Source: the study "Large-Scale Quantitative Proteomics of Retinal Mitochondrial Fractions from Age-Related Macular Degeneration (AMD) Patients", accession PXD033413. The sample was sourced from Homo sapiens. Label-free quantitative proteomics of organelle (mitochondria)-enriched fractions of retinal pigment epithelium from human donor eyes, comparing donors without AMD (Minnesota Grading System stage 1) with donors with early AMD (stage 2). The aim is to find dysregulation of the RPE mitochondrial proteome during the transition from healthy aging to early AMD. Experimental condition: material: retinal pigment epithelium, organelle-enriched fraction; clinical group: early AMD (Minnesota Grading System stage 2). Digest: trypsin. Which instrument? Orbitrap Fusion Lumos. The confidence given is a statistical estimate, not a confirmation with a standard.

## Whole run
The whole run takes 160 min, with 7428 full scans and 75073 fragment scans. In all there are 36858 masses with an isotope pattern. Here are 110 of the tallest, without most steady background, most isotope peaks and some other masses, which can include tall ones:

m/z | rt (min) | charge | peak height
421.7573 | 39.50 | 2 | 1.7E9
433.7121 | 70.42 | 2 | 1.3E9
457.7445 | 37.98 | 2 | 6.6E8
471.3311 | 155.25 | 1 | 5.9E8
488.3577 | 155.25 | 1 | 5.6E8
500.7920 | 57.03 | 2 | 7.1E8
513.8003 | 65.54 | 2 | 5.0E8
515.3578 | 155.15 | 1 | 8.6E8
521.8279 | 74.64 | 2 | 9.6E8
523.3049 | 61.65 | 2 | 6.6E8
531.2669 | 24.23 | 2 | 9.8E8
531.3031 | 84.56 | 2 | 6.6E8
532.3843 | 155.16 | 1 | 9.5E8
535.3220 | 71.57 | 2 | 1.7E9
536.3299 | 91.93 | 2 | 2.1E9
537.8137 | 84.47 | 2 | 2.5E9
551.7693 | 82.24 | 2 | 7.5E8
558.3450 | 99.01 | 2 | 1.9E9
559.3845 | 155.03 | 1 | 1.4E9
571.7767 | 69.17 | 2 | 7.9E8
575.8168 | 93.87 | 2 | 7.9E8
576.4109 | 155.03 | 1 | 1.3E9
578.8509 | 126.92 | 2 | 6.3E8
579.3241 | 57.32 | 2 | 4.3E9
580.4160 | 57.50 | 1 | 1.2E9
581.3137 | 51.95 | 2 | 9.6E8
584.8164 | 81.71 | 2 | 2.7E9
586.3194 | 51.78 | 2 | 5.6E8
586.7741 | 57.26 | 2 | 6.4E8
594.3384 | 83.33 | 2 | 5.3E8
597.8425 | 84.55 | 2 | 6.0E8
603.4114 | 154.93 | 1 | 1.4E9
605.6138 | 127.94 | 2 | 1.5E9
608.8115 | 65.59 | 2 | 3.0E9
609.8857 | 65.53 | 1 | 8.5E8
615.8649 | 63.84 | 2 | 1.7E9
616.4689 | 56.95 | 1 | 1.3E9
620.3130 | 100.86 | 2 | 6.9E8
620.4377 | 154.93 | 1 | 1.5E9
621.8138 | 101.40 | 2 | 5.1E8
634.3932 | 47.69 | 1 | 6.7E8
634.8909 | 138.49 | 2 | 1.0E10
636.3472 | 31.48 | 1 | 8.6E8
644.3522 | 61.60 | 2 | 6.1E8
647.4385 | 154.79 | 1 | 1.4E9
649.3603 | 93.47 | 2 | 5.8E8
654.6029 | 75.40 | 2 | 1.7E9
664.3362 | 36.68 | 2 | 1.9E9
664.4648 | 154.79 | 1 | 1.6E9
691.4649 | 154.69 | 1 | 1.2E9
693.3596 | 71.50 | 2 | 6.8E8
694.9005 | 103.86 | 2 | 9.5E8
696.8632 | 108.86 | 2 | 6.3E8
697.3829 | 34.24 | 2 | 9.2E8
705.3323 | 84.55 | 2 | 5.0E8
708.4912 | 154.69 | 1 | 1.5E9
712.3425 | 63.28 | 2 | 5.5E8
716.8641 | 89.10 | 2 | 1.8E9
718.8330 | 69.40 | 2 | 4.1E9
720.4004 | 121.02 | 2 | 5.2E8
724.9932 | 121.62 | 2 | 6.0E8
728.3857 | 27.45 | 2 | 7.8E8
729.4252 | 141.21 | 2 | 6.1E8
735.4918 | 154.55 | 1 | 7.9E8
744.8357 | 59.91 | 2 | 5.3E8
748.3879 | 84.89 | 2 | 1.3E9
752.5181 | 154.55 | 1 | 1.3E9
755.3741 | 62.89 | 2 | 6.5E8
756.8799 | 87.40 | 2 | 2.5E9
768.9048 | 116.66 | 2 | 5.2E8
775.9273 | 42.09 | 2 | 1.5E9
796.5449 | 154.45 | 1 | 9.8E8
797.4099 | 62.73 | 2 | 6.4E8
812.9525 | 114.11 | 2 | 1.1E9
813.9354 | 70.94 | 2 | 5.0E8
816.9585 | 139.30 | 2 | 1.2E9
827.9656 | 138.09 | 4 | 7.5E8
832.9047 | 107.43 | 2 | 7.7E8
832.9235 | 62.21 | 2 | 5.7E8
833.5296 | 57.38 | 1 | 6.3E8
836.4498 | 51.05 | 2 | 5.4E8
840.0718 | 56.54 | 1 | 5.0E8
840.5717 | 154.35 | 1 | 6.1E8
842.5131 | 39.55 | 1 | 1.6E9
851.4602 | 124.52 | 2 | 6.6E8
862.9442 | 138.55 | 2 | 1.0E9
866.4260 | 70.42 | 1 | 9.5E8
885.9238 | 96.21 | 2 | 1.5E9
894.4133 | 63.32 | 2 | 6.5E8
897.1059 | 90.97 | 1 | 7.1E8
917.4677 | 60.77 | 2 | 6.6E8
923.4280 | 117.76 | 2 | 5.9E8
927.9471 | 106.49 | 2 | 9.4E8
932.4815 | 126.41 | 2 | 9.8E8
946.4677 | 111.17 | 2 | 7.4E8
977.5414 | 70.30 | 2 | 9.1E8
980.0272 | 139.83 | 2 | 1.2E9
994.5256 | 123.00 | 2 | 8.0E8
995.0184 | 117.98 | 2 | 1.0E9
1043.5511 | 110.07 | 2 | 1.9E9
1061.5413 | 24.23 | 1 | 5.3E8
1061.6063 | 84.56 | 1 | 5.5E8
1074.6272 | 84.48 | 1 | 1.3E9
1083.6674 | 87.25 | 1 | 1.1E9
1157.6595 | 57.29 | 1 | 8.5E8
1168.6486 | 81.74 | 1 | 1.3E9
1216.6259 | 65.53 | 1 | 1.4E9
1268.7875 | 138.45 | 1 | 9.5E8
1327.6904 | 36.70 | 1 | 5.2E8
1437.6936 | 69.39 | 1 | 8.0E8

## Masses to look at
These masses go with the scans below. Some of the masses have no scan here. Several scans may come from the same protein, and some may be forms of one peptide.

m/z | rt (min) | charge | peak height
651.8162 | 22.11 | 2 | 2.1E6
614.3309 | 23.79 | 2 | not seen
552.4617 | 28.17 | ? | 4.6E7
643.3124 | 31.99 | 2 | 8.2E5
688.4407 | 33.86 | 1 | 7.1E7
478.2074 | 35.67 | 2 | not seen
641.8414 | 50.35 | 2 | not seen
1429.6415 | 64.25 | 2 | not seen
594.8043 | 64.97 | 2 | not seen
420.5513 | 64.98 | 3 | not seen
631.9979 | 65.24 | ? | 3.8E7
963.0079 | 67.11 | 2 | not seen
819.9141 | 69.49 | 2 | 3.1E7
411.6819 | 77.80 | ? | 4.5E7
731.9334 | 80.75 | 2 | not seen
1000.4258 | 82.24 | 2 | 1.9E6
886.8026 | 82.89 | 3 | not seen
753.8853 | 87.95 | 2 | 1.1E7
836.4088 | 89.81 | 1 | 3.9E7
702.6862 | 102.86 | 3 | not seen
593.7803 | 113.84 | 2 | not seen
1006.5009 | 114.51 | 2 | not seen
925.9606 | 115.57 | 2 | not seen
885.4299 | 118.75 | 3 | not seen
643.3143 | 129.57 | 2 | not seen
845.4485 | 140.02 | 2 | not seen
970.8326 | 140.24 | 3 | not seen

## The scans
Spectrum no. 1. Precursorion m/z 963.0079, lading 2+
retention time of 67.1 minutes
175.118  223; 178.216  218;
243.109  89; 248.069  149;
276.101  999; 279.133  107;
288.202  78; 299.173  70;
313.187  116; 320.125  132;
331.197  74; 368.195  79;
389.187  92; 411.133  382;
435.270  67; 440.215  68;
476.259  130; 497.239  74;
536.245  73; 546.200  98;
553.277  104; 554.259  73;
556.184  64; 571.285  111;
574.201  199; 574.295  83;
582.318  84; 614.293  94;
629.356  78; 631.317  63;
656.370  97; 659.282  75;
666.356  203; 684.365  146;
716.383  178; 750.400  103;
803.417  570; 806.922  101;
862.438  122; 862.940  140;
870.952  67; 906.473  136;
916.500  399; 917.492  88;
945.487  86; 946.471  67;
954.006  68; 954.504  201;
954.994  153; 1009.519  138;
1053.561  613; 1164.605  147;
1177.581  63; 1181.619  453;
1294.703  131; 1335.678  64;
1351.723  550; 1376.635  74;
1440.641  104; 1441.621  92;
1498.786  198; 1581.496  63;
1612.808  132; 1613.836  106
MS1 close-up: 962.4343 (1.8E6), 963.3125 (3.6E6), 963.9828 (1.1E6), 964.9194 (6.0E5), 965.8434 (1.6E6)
Peak annotations:
m/z 175.12: y1
m/z 243.11: QN internal
m/z 288.20: y2
m/z 299.17: GLQ internal
m/z 313.19: b3
m/z 435.27: y3
m/z 574.30: b5
m/z 614.29: b6-NH3
m/z 629.36: y5
m/z 631.32: b6
m/z 716.38: y6
m/z 803.42: y7
m/z 806.92: y14^2
m/z 862.44: y15-NH3^2
m/z 862.94: y15-NH3^2 isotope
m/z 870.95: y15^2
m/z 906.47: y16^2
m/z 916.50: y8
m/z 954.01: parent-H2O^2
m/z 954.50: parent-NH3^2
m/z 1009.52: b9
m/z 1053.56: y9
m/z 1164.61: y10-NH3
m/z 1181.62: y10
m/z 1294.70: y11
m/z 1335.68: b13-H2O
m/z 1351.72: y12
m/z 1498.79: y13
Match: IAQNFGLQHLSSGHFLR
Estimated confidence: 99%

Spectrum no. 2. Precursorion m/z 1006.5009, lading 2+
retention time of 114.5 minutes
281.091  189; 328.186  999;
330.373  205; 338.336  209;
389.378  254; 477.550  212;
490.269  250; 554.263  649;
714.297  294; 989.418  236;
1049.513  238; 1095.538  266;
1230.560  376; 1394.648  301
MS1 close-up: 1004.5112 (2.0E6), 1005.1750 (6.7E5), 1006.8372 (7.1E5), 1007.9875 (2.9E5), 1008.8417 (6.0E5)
Peak annotations:
m/z 328.19: b3
m/z 490.27: y4-CH4SO
m/z 554.26: y4
m/z 714.30: y5
m/z 989.42: y7
m/z 1230.56: y10
m/z 1394.65: y12-CH4SO
Match: LDVLINNAGIFQC[+57.0215]PYM[+15.9949]K
Estimated confidence: 90%

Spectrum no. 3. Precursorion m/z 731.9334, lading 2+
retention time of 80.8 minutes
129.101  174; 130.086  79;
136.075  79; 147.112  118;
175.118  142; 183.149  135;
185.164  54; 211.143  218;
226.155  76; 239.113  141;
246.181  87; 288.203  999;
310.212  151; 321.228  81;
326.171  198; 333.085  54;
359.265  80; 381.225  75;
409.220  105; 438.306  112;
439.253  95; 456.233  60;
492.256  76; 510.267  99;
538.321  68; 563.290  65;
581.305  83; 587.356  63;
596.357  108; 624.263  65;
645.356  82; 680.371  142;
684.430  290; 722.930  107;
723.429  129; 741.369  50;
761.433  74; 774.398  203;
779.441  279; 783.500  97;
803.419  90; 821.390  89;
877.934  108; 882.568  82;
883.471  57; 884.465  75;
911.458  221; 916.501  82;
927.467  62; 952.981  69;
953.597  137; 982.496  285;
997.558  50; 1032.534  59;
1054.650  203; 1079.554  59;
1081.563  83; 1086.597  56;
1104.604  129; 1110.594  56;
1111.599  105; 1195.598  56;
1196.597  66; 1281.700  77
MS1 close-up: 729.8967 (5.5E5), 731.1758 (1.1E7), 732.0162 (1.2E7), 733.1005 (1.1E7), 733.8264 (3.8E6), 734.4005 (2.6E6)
Peak annotations:
m/z 129.10: y1-H2O
m/z 130.09: y1-NH3
m/z 147.11: y1
m/z 246.18: y2
m/z 310.21: VPL internal
m/z 326.17: PLD internal
m/z 359.27: y3
m/z 381.23: a4
m/z 409.22: b4
m/z 439.25: PLDL internal
m/z 492.26: b5-H2O
m/z 510.27: b5
m/z 538.32: PLDLV internal
m/z 563.29: b6-H2O
m/z 581.31: b6
m/z 587.36: y11-H2O^2
m/z 596.36: y11^2
m/z 680.37: b7
m/z 684.43: y6
m/z 722.93: parent-H2O^2
m/z 723.43: parent-NH3^2
m/z 761.43: b8-H2O
m/z 779.44: b8
m/z 783.50: y7
m/z 882.57: y8
m/z 953.60: y9
m/z 1054.65: y10
m/z 1086.60: b11-H2O
m/z 1104.60: b11
Match: GLTHTAVVPLDLVK
Estimated confidence: 99%

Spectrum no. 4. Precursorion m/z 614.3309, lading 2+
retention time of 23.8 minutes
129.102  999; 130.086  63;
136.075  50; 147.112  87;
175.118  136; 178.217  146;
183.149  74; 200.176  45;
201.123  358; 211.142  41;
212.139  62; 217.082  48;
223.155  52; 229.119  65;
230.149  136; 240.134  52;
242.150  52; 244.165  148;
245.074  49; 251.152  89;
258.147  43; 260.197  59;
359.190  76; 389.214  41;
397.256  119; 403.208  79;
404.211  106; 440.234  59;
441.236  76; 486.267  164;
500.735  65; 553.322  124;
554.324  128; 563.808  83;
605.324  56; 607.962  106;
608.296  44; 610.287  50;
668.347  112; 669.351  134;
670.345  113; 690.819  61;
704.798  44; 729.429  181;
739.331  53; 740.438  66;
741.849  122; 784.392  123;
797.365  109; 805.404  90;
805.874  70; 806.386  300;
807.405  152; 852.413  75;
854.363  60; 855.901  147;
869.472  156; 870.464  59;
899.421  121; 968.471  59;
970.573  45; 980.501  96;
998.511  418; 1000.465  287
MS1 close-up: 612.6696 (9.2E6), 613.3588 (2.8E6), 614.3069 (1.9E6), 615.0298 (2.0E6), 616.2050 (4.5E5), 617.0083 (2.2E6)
Peak annotations:
m/z 129.10: y1-H2O
m/z 130.09: y1-NH3
m/z 147.11: y1
m/z 212.14: b2-H2O
m/z 230.15: b2
m/z 260.20: y2
m/z 359.19: b3
m/z 397.26: y3
m/z 563.81: y9^2
m/z 605.32: parent-H2O^2
m/z 740.44: y6
m/z 869.47: y7
m/z 968.47: b8
m/z 980.50: y8-H2O
m/z 998.51: y8
Match: TKEELTEHIK
Estimated confidence: 99%

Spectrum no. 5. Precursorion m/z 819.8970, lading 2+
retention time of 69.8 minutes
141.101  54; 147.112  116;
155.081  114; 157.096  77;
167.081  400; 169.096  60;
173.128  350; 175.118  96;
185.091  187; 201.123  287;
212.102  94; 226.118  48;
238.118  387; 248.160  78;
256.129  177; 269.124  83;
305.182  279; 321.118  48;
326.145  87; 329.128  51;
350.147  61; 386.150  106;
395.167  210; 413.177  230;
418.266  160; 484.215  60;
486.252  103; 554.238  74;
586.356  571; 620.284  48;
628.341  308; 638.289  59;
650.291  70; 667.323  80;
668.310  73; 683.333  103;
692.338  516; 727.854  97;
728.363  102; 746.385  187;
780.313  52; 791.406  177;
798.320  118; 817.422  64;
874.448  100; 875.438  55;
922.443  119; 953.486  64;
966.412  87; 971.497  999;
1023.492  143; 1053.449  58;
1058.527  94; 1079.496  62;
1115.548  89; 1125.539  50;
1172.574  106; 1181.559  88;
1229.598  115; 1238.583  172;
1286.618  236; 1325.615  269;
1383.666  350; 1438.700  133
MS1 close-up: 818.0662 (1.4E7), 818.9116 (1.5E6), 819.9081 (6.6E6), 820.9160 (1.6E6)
Peak annotations:
m/z 141.10: AP-CO internal
m/z 147.11: y1
m/z 155.08: PG internal
m/z 157.10: a2
m/z 167.08: b2-H2O
m/z 169.10: AP internal
m/z 185.09: b2
m/z 212.10: PGG internal
m/z 226.12: APG internal
m/z 238.12: b3-H2O
m/z 248.16: y2
m/z 256.13: b3
m/z 269.12: PGGG internal
m/z 305.18: y3
m/z 326.15: PGGGG internal
m/z 329.13: AC[+57.0215]P internal
m/z 386.15: PGAC[+57.0215] internal
m/z 413.18: PGGGGS internal
m/z 418.27: y4
m/z 486.25: y10^2
m/z 554.24: PGAC[+57.0215]PA internal
m/z 586.36: y6
m/z 650.29: b9-H2O
m/z 683.33: y16-H2O^2
m/z 692.34: y16^2
m/z 727.85: y17^2
m/z 746.39: y7
m/z 817.42: y8
m/z 874.45: y9
m/z 953.49: y10-H2O
m/z 971.50: y10
m/z 1053.45: b13
m/z 1058.53: y11
m/z 1115.55: y12
m/z 1172.57: y13
m/z 1229.60: y14
m/z 1286.62: y15
m/z 1383.67: y16
Match: PSAPGGGGSPGAC[+57.0215]PALGTK
Estimated confidence: 99%

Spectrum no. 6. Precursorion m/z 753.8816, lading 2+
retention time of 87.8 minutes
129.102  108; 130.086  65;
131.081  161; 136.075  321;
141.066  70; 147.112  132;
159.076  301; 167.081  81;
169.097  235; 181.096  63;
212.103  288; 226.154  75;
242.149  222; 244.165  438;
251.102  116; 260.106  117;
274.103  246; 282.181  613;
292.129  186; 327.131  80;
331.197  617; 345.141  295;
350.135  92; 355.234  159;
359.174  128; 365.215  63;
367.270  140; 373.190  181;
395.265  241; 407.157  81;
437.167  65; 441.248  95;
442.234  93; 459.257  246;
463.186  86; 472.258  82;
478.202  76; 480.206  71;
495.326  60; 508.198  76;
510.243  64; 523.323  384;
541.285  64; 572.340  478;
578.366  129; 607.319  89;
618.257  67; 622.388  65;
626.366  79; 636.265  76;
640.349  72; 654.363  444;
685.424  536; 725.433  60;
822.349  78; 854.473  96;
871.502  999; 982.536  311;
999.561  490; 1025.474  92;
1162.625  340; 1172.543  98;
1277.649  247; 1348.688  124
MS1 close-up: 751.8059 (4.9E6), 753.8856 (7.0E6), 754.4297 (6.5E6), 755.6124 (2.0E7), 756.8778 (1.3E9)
Peak annotations:
m/z 129.10: y1-H2O
m/z 130.09: y1-NH3
m/z 131.08: a2
m/z 136.08: immonium Y
m/z 141.07: b2-H2O
m/z 147.11: y1
m/z 159.08: b2
m/z 212.10: b3-H2O
m/z 226.15: y2-H2O
m/z 242.15: LQ internal
m/z 244.17: y2
m/z 274.10: SAD internal
m/z 292.13: YQ internal
m/z 327.13: b4-H2O
m/z 331.20: y3
m/z 345.14: b4
m/z 350.14: ADY internal
m/z 355.23: LLQ internal
m/z 407.16: DYQ internal
m/z 437.17: SADY internal
m/z 441.25: y4-H2O
m/z 442.23: y4-NH3
m/z 459.26: y4
m/z 480.21: a5
m/z 508.20: b5
m/z 572.34: y5
m/z 618.26: b6-H2O
m/z 636.27: b6
m/z 685.42: y6
m/z 854.47: y7-NH3
m/z 871.50: y7
m/z 982.54: y8-NH3
m/z 999.56: y8
m/z 1162.63: y9
m/z 1277.65: y10
m/z 1348.69: y11
Match: ASADYQWLLQSPK
Estimated confidence: 99%

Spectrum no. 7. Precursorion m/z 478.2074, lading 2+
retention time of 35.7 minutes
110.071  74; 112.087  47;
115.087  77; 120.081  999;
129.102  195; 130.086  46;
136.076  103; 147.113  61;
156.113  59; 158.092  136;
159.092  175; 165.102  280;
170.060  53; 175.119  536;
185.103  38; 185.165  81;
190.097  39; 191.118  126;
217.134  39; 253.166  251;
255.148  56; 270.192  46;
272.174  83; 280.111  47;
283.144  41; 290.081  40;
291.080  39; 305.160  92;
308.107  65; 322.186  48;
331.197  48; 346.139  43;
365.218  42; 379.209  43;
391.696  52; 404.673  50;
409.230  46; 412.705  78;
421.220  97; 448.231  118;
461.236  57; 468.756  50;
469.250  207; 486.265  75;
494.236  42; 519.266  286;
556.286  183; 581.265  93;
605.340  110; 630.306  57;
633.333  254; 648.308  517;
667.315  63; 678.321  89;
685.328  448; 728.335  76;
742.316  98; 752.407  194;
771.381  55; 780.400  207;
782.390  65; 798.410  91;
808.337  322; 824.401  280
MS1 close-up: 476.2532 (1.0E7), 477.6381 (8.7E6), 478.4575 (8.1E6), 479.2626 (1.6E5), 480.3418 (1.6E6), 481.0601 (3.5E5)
Peak annotations:
m/z 112.09: immonium R-NH3
m/z 120.08: immonium F
m/z 158.09: y1-NH3
m/z 159.09: immonium W
m/z 175.12: y1
m/z 280.11: a2
m/z 308.11: b2
m/z 404.67: y6^2
m/z 448.23: y3
m/z 519.27: y4
m/z 648.31: y5
m/z 808.34: y6
Match: FC[+57.0215]EASWR
Estimated confidence: 99%

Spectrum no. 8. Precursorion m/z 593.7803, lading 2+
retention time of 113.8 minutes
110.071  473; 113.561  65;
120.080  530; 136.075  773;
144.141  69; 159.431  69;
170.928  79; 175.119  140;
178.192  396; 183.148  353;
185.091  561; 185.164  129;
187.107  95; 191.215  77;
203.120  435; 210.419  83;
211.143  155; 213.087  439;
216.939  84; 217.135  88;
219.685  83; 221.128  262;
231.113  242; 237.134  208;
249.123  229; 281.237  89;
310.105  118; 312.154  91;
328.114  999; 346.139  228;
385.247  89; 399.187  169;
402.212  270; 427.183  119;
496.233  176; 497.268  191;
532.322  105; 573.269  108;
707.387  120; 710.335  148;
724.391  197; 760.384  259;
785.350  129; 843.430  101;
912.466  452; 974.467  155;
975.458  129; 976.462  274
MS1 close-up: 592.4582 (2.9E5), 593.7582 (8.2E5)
Peak annotations:
m/z 110.07: immonium H
m/z 120.08: immonium F
m/z 185.09: a2
m/z 213.09: b2
m/z 310.11: b3-H2O
m/z 312.15: PDV internal
m/z 328.11: b3
m/z 399.19: a4
m/z 402.21: y3
m/z 427.18: b4
m/z 496.23: NMLH internal
m/z 760.38: y6
m/z 785.35: b7
m/z 974.47: y8
Match: DPDVNMLHVF
Estimated confidence: 35%

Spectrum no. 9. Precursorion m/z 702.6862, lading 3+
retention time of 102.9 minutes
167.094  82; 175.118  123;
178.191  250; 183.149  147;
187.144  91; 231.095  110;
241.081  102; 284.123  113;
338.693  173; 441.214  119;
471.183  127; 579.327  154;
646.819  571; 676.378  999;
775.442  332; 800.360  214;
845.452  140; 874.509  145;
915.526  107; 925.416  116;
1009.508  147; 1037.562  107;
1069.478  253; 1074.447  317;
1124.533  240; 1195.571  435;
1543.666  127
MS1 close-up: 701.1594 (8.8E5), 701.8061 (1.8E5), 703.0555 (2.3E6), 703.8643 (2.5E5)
Peak annotations:
m/z 175.12: y1
m/z 338.69: y5^2
m/z 579.33: y4
m/z 676.38: y5
m/z 775.44: y6
m/z 874.51: y7
m/z 1037.56: y8
m/z 1069.48: b11
Match: SGPPTSQADLDYVVPQIYR
Estimated confidence: 90%

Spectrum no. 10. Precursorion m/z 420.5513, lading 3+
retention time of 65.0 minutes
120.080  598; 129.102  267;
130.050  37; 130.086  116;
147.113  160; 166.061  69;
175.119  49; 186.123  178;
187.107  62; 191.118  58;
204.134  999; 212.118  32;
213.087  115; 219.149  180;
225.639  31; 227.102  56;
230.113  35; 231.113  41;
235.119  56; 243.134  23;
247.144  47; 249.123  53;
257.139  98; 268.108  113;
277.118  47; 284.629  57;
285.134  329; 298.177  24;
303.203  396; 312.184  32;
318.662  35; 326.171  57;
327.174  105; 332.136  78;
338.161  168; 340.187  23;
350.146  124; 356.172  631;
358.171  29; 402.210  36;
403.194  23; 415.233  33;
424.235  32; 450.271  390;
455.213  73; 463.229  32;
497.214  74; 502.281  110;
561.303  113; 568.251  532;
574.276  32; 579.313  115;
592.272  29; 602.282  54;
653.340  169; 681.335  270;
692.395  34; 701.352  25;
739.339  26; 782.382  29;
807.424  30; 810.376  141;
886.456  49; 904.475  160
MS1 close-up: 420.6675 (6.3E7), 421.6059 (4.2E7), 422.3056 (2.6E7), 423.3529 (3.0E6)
Peak annotations:
m/z 120.08: immonium F
m/z 129.10: y1-H2O
m/z 130.09: y1-NH3
m/z 147.11: y1
m/z 186.12: y2-H2O
m/z 187.11: y2-NH3
m/z 191.12: a2
m/z 204.13: y2
m/z 213.09: PD internal
m/z 219.15: FV-CO internal
m/z 225.64: y4^2
m/z 235.12: HP internal
m/z 243.13: LE internal
m/z 247.14: FV internal
m/z 249.12: EF-CO internal
m/z 257.14: FH-CO internal
m/z 277.12: EF internal
m/z 284.63: b5^2
m/z 285.13: FH internal
m/z 303.20: y3
m/z 326.17: PDL internal
m/z 338.16: b3-H2O
m/z 350.15: HPD internal
m/z 356.17: b3
m/z 450.27: y4
m/z 455.21: PDLE internal
m/z 463.23: HPDL internal
m/z 497.21: FHPD internal
m/z 561.30: y5-H2O
m/z 568.25: b5
m/z 579.31: y5
m/z 602.28: PDLEF internal
m/z 653.34: a6
m/z 681.34: b6
m/z 692.40: y6
m/z 701.35: PDLEFV internal
m/z 782.38: a7
m/z 807.42: y7
m/z 810.38: b7
m/z 904.48: y8
Match: AFHPDLEFVGK
Estimated confidence: 99%

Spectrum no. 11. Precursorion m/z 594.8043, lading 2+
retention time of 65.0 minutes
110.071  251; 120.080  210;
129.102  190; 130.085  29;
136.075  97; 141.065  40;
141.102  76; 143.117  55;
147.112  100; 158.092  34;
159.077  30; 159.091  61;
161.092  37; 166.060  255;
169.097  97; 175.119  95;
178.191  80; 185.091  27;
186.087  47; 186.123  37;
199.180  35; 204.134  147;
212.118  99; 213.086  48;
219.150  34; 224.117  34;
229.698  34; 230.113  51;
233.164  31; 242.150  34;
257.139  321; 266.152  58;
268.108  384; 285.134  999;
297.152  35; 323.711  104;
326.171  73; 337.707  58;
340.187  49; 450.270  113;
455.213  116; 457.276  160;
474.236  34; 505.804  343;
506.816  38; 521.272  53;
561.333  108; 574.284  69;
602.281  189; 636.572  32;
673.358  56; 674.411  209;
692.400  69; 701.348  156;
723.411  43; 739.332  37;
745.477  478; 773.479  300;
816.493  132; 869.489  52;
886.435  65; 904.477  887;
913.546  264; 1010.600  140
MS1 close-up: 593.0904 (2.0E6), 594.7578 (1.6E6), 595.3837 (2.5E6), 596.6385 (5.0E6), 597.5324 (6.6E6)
Compared with scan 10, this peptide measures about 71.04 Da lighter. The peaks in common include that scan's y1, y2, y4, y6 and y8. Shifted by that mass: that scan's b3 to 285.13 (b2 here).
Peak annotations:
m/z 110.07: immonium H
m/z 120.08: immonium F
m/z 129.10: y1-H2O
m/z 130.09: y1-NH3
m/z 147.11: y1
m/z 186.12: y2-H2O
m/z 204.13: y2
m/z 257.14: a2
m/z 285.13: b2
m/z 326.17: PDL internal
m/z 450.27: y4
m/z 455.21: PDLE internal
m/z 521.27: y9^2
m/z 602.28: PDLEF internal
m/z 692.40: y6
m/z 701.35: PDLEFV internal
m/z 904.48: y8
Match: FHPDLEFVGK
Estimated confidence: 99%

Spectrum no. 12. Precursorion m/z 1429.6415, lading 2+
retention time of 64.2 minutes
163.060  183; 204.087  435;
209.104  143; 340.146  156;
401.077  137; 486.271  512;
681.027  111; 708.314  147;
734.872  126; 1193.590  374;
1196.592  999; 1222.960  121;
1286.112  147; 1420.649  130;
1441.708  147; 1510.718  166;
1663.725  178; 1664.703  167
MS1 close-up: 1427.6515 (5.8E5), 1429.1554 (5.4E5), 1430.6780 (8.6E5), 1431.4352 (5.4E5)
Peak annotations:
m/z 708.31: b7
m/z 1286.11: y22^2
m/z 1420.65: parent-H2O^2
m/z 1664.70: y13
Match: EGTYSIGTVGTQDVDC[+57.0215]DFIDFTYVR
Estimated confidence: 30%

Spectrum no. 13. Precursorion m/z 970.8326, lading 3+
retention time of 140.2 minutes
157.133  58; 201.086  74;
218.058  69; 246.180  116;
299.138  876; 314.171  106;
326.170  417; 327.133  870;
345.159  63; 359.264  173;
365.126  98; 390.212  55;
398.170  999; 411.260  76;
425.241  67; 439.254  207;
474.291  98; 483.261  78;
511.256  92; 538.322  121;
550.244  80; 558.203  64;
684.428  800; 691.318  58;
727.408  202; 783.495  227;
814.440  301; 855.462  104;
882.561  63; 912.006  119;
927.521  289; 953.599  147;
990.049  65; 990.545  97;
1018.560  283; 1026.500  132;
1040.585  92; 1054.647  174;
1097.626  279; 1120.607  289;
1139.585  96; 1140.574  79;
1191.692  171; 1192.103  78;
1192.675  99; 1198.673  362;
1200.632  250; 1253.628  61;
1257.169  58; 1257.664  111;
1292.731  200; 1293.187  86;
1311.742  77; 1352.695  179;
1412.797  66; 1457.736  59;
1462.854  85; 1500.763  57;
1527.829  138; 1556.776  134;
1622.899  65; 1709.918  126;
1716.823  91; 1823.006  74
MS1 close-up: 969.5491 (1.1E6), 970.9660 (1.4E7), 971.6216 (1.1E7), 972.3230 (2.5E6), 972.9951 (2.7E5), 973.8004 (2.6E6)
Against scan 3, the neutral mass is about 1447.62 Da heavier. The peaks in common include that scan's y2, y3, y6, y7, y8, y9 and y10.
Peak annotations:
m/z 218.06: C[+57.0215]G internal
m/z 246.18: y2
m/z 299.14: a2
m/z 326.17: PLD internal
m/z 327.13: b2
m/z 345.16: ALC[+57.0215] internal
m/z 359.26: y3
m/z 365.13: C[+57.0215]GF internal
m/z 398.17: b3
m/z 425.24: VPLD internal
m/z 439.25: PLDL internal
m/z 474.29: y4
m/z 483.26: a4
m/z 511.26: b4
m/z 538.32: PLDLV internal
m/z 684.43: y6
m/z 783.50: y7
m/z 855.46: y16^2
m/z 882.56: y8
m/z 912.01: y17^2
m/z 953.60: y9
m/z 990.05: y19^2
m/z 990.55: y19^2 isotope
m/z 1018.56: y20^2
m/z 1054.65: y10
m/z 1120.61: y22^2
m/z 1192.10: y23-NH3^2
m/z 1200.63: y23^2
m/z 1257.17: y24^2
m/z 1257.66: y24^2 isotope
m/z 1462.85: y14
m/z 1622.90: y15
m/z 1709.92: y16
m/z 1823.01: y17
Match: YYALC[+57.0215]GFGGVLSC[+57.0215]GLTHTAVVPLDLVK
Estimated confidence: 99%

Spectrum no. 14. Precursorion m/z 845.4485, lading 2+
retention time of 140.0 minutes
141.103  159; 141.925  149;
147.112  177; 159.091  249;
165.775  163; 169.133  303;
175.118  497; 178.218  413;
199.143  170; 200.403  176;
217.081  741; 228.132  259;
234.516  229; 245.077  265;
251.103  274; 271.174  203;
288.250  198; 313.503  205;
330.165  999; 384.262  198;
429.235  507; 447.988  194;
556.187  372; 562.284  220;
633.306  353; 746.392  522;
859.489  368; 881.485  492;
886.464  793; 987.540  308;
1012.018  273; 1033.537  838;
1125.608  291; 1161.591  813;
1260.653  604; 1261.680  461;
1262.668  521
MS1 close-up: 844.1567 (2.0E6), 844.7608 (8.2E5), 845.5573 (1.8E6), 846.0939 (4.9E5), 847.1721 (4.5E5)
Peak annotations: nothing assigned
Match: no peptide assigned

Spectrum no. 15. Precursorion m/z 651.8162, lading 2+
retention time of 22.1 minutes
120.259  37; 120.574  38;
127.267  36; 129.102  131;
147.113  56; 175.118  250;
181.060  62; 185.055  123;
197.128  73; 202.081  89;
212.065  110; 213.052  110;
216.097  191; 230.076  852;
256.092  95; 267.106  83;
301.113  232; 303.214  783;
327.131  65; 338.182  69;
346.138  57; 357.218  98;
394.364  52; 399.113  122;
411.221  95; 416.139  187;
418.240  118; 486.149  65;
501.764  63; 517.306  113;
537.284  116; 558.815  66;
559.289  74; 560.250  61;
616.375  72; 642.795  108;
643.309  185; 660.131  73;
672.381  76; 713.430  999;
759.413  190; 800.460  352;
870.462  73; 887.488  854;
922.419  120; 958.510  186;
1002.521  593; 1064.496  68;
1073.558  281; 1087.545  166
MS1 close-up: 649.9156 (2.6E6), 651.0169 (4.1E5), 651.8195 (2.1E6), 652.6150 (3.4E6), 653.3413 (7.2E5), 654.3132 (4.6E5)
Peak annotations:
m/z 175.12: y1
m/z 216.10: b2
m/z 327.13: b3-H2O
m/z 559.29: y4
m/z 643.31: parent-NH3^2
m/z 672.38: y5
m/z 759.41: y6
m/z 958.51: y8
m/z 1087.55: y9
Match: SQEAQSLQQQR
Estimated confidence: 75%

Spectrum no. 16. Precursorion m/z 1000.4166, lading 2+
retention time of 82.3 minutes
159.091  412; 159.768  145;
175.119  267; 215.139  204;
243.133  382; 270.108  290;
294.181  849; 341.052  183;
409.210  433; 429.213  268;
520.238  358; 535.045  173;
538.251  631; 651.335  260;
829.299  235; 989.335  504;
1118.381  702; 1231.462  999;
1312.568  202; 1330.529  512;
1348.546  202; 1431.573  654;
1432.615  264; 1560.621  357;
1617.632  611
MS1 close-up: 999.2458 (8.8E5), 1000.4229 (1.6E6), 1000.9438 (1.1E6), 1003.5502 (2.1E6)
Peak annotations:
m/z 175.12: y1
m/z 215.14: LE-CO internal
m/z 243.13: LE internal
m/z 270.11: b3
m/z 829.30: y6
m/z 989.34: y7
m/z 1118.38: y8
m/z 1231.46: y9
m/z 1330.53: y10
m/z 1431.57: y11
m/z 1560.62: y12
m/z 1617.63: y13
Match: DGPLGETVLEC[+57.0215]YNC[+57.0215]GC[+57.0215]R
Estimated confidence: 99%

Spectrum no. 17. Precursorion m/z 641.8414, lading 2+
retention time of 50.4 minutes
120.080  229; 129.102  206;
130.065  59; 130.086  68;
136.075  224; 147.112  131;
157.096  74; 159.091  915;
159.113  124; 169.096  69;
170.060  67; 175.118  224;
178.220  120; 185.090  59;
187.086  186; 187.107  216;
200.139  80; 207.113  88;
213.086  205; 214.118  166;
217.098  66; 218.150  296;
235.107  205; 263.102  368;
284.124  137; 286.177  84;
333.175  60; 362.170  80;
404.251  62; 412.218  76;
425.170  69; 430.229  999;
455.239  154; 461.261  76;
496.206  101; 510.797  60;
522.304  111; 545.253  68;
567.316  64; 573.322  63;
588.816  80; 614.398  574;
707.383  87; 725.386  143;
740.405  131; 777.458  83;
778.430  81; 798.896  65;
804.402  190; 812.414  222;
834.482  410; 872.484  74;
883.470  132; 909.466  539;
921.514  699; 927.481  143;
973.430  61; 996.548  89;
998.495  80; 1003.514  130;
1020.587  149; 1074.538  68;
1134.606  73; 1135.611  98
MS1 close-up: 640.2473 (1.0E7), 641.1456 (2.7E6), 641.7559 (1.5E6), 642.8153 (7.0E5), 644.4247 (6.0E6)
Peak annotations:
m/z 120.08: immonium F
m/z 129.10: y1-H2O
m/z 130.09: y1-NH3
m/z 147.11: y1
m/z 200.14: y2-H2O
m/z 218.15: y2
m/z 235.11: a2
m/z 263.10: b2
m/z 362.17: b3
m/z 461.26: y8^2
m/z 510.80: y9^2
m/z 567.32: PLLNE internal
m/z 921.51: y8
m/z 1020.59: y9
m/z 1135.61: y10
Match: FDVPLLNEHAK
Estimated confidence: 99%

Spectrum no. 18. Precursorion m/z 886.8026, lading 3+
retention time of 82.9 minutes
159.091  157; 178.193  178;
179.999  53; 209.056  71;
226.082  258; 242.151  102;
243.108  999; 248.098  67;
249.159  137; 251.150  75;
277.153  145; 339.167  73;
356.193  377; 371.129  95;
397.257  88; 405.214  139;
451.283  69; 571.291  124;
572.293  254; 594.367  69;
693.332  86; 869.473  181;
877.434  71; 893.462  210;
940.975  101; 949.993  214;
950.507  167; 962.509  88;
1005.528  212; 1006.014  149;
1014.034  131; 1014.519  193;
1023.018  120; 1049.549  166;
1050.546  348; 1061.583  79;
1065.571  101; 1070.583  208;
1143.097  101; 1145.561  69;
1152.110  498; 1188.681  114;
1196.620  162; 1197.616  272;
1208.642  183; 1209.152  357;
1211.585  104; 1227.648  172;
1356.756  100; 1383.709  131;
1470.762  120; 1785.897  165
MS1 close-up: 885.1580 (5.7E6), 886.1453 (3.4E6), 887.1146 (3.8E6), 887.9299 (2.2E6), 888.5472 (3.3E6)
Peak annotations:
m/z 226.08: b2-NH3
m/z 242.15: QI internal
m/z 243.11: b2
m/z 249.16: IY-CO internal
m/z 251.15: HI internal
m/z 277.15: IY internal
m/z 339.17: b3-NH3
m/z 356.19: b3
m/z 397.26: y3
m/z 405.21: QIY internal
m/z 869.47: y7
m/z 893.46: y15^2
m/z 949.99: y16^2
m/z 1005.53: y17-NH3^2
m/z 1014.03: y17^2
m/z 1061.58: y18-H2O^2
m/z 1070.58: y18^2
m/z 1143.10: y19-H2O^2
m/z 1152.11: y19^2
m/z 1208.64: y20^2
m/z 1209.15: y20^2 isotope
m/z 1227.65: y10
m/z 1470.76: y12
m/z 1785.90: y15
Match: NQIYIQLSEVDKTKEELTEHIK
Estimated confidence: 90%

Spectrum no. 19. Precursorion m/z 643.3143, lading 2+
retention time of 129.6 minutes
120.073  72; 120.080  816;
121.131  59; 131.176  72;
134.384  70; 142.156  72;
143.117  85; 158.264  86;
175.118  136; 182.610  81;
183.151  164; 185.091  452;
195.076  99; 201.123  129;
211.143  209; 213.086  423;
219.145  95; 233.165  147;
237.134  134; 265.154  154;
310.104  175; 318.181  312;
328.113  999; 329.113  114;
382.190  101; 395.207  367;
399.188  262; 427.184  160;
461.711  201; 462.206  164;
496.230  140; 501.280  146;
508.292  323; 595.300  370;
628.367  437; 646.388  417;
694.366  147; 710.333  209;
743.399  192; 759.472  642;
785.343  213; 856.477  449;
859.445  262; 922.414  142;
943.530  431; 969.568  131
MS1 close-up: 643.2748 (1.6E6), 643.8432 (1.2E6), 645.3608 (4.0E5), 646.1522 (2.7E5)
Peak annotations:
m/z 120.08: immonium F
m/z 185.09: a2
m/z 195.08: b2-H2O
m/z 213.09: b2
m/z 265.15: y2
m/z 310.10: b3-H2O
m/z 328.11: b3
m/z 382.19: MLH internal
m/z 399.19: a4
m/z 427.18: b4
m/z 461.71: b8^2
m/z 496.23: NMLH internal
m/z 501.28: y4
m/z 785.34: b7
m/z 859.45: y7
m/z 922.41: b8
Match: DPDVNMLHVFV
Estimated confidence: 99%

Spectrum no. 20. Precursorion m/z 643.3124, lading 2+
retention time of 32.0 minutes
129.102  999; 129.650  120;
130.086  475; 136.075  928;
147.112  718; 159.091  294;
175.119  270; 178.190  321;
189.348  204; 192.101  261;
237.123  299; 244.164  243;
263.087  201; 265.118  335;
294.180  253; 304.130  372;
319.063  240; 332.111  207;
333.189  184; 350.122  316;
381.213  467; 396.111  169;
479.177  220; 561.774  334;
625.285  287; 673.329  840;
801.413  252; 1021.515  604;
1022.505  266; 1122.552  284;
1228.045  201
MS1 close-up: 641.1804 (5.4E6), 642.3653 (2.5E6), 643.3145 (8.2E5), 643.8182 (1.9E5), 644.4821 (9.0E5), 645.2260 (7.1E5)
Peak annotations:
m/z 129.10: y1-H2O
m/z 130.09: y1-NH3
m/z 136.08: immonium Y
m/z 147.11: y1
m/z 159.09: immonium W
m/z 237.12: a2
m/z 265.12: b2
m/z 304.13: b3-H2O
m/z 333.19: y2
m/z 561.77: y10^2
m/z 673.33: y6
m/z 801.41: y7
m/z 1021.52: y9
m/z 1122.55: y10
Match: YTGYKGPDAWK
Estimated confidence: 99%

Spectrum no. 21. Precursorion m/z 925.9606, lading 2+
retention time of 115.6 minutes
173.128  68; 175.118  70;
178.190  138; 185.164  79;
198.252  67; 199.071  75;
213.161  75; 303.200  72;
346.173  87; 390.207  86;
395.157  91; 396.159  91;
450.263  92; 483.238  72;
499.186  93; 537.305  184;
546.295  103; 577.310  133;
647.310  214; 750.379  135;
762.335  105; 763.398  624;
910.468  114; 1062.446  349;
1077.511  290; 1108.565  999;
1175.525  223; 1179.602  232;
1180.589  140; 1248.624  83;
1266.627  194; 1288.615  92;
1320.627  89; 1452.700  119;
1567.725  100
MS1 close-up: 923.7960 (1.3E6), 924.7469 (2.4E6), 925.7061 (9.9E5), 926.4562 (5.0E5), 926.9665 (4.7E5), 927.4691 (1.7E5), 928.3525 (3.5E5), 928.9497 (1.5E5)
Peak annotations:
m/z 303.20: y3
m/z 346.17: PTF internal
m/z 537.31: y5
m/z 763.40: y7
m/z 910.47: y8
m/z 1108.57: y10
m/z 1179.60: y11
m/z 1248.62: y12-H2O
m/z 1266.63: y12
m/z 1452.70: y14
m/z 1567.73: y15
Match: GILDGESAPTFPESFGVK
Estimated confidence: 99%

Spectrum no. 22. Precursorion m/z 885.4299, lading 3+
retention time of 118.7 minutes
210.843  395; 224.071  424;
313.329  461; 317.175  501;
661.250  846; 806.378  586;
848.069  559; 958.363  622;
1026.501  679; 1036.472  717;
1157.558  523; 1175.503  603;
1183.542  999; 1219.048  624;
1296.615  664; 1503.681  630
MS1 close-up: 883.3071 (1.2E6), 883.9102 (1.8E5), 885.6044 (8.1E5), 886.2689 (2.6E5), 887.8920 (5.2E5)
Peak annotations:
m/z 806.38: y6
m/z 1026.50: b10
m/z 1036.47: y8
m/z 1183.54: y9
m/z 1296.62: y10
Match: IPMGQAVNSQLSMLFTEEC[+57.0215]DKVR with an M+1 precursor
Estimated confidence: 60%

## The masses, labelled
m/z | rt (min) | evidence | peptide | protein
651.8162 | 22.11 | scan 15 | SQEAQSLQQQR (uncertain) | GOLGA2, if the peptide is right
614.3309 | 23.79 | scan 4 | TKEELTEHIK | MIA2 (or a close relative)
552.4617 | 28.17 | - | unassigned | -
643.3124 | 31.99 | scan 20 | YTGYKGPDAWK | ERO1A
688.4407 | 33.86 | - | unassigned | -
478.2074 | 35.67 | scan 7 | FC[+57.0215]EASWR | CERS4
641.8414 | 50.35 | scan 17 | FDVPLLNEHAK | RYR2
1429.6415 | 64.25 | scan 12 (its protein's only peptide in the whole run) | EGTYSIGTVGTQDVDC[+57.0215]DFIDFTYVR (only a guess) | ATG101, if the peptide is right (rests on one peptide)
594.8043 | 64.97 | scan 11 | FHPDLEFVGK | FADS2
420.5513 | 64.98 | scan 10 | AFHPDLEFVGK | FADS2
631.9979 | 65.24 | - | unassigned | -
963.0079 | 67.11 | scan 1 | IAQNFGLQHLSSGHFLR | AK4
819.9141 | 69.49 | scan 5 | PSAPGGGGSPGAC[+57.0215]PALGTK | RTN3
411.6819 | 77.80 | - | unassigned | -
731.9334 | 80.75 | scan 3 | GLTHTAVVPLDLVK | a variant or close relative of SLC25A3
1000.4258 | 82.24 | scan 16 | DGPLGETVLEC[+57.0215]YNC[+57.0215]GC[+57.0215]R | UPF1
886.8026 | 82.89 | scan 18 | NQIYIQLSEVDKTKEELTEHIK | MIA2 (or a close relative)
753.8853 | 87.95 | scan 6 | ASADYQWLLQSPK | PIGO
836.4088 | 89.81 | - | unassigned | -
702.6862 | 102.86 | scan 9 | SGPPTSQADLDYVVPQIYR | PIGO
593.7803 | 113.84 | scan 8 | DPDVNMLHVF (only a guess) | FADS2, if the peptide is right
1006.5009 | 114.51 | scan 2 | LDVLINNAGIFQC[+57.0215]PYM[+15.9949]K | RDH14
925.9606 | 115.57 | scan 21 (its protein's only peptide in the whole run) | GILDGESAPTFPESFGVK | ADPRH (rests on one peptide)
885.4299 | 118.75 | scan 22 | IPMGQAVNSQLSMLFTEEC[+57.0215]DKVR with an M+1 precursor (uncertain) | SZT2, if the peptide is right
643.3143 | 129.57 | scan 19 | DPDVNMLHVFV | FADS2
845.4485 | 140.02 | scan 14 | unassigned | -
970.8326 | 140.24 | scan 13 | YYALC[+57.0215]GFGGVLSC[+57.0215]GLTHTAVVPLDLVK | a variant or close relative of SLC25A3

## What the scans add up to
- Scans 3 and 13: 2 peptides of Solute carrier family 25 member 3 (SLC25A3, Q00325) or of its close relatives.
- Scans 4 and 18: 2 peptides of Melanoma inhibitory activity protein 2 (MIA2, Q96PC5). These scans cover residues 942-963 of its 1412 residues. Each could also come from a close relative.
- Scans 6 and 9: 2 peptides of GPI ethanolamine phosphate transferase 3, catalytic subunit (PIGO, Q8TEQ8). These scans cover residues 403-415 and 784-802 of its 1089 residues.
- Scans 10, 11 and 19: 3 peptides of Acyl-CoA 6-desaturase (FADS2, O95864). These scans cover residues 74-84 and 230-240 of its 444 residues. Scan 8 may belong here too.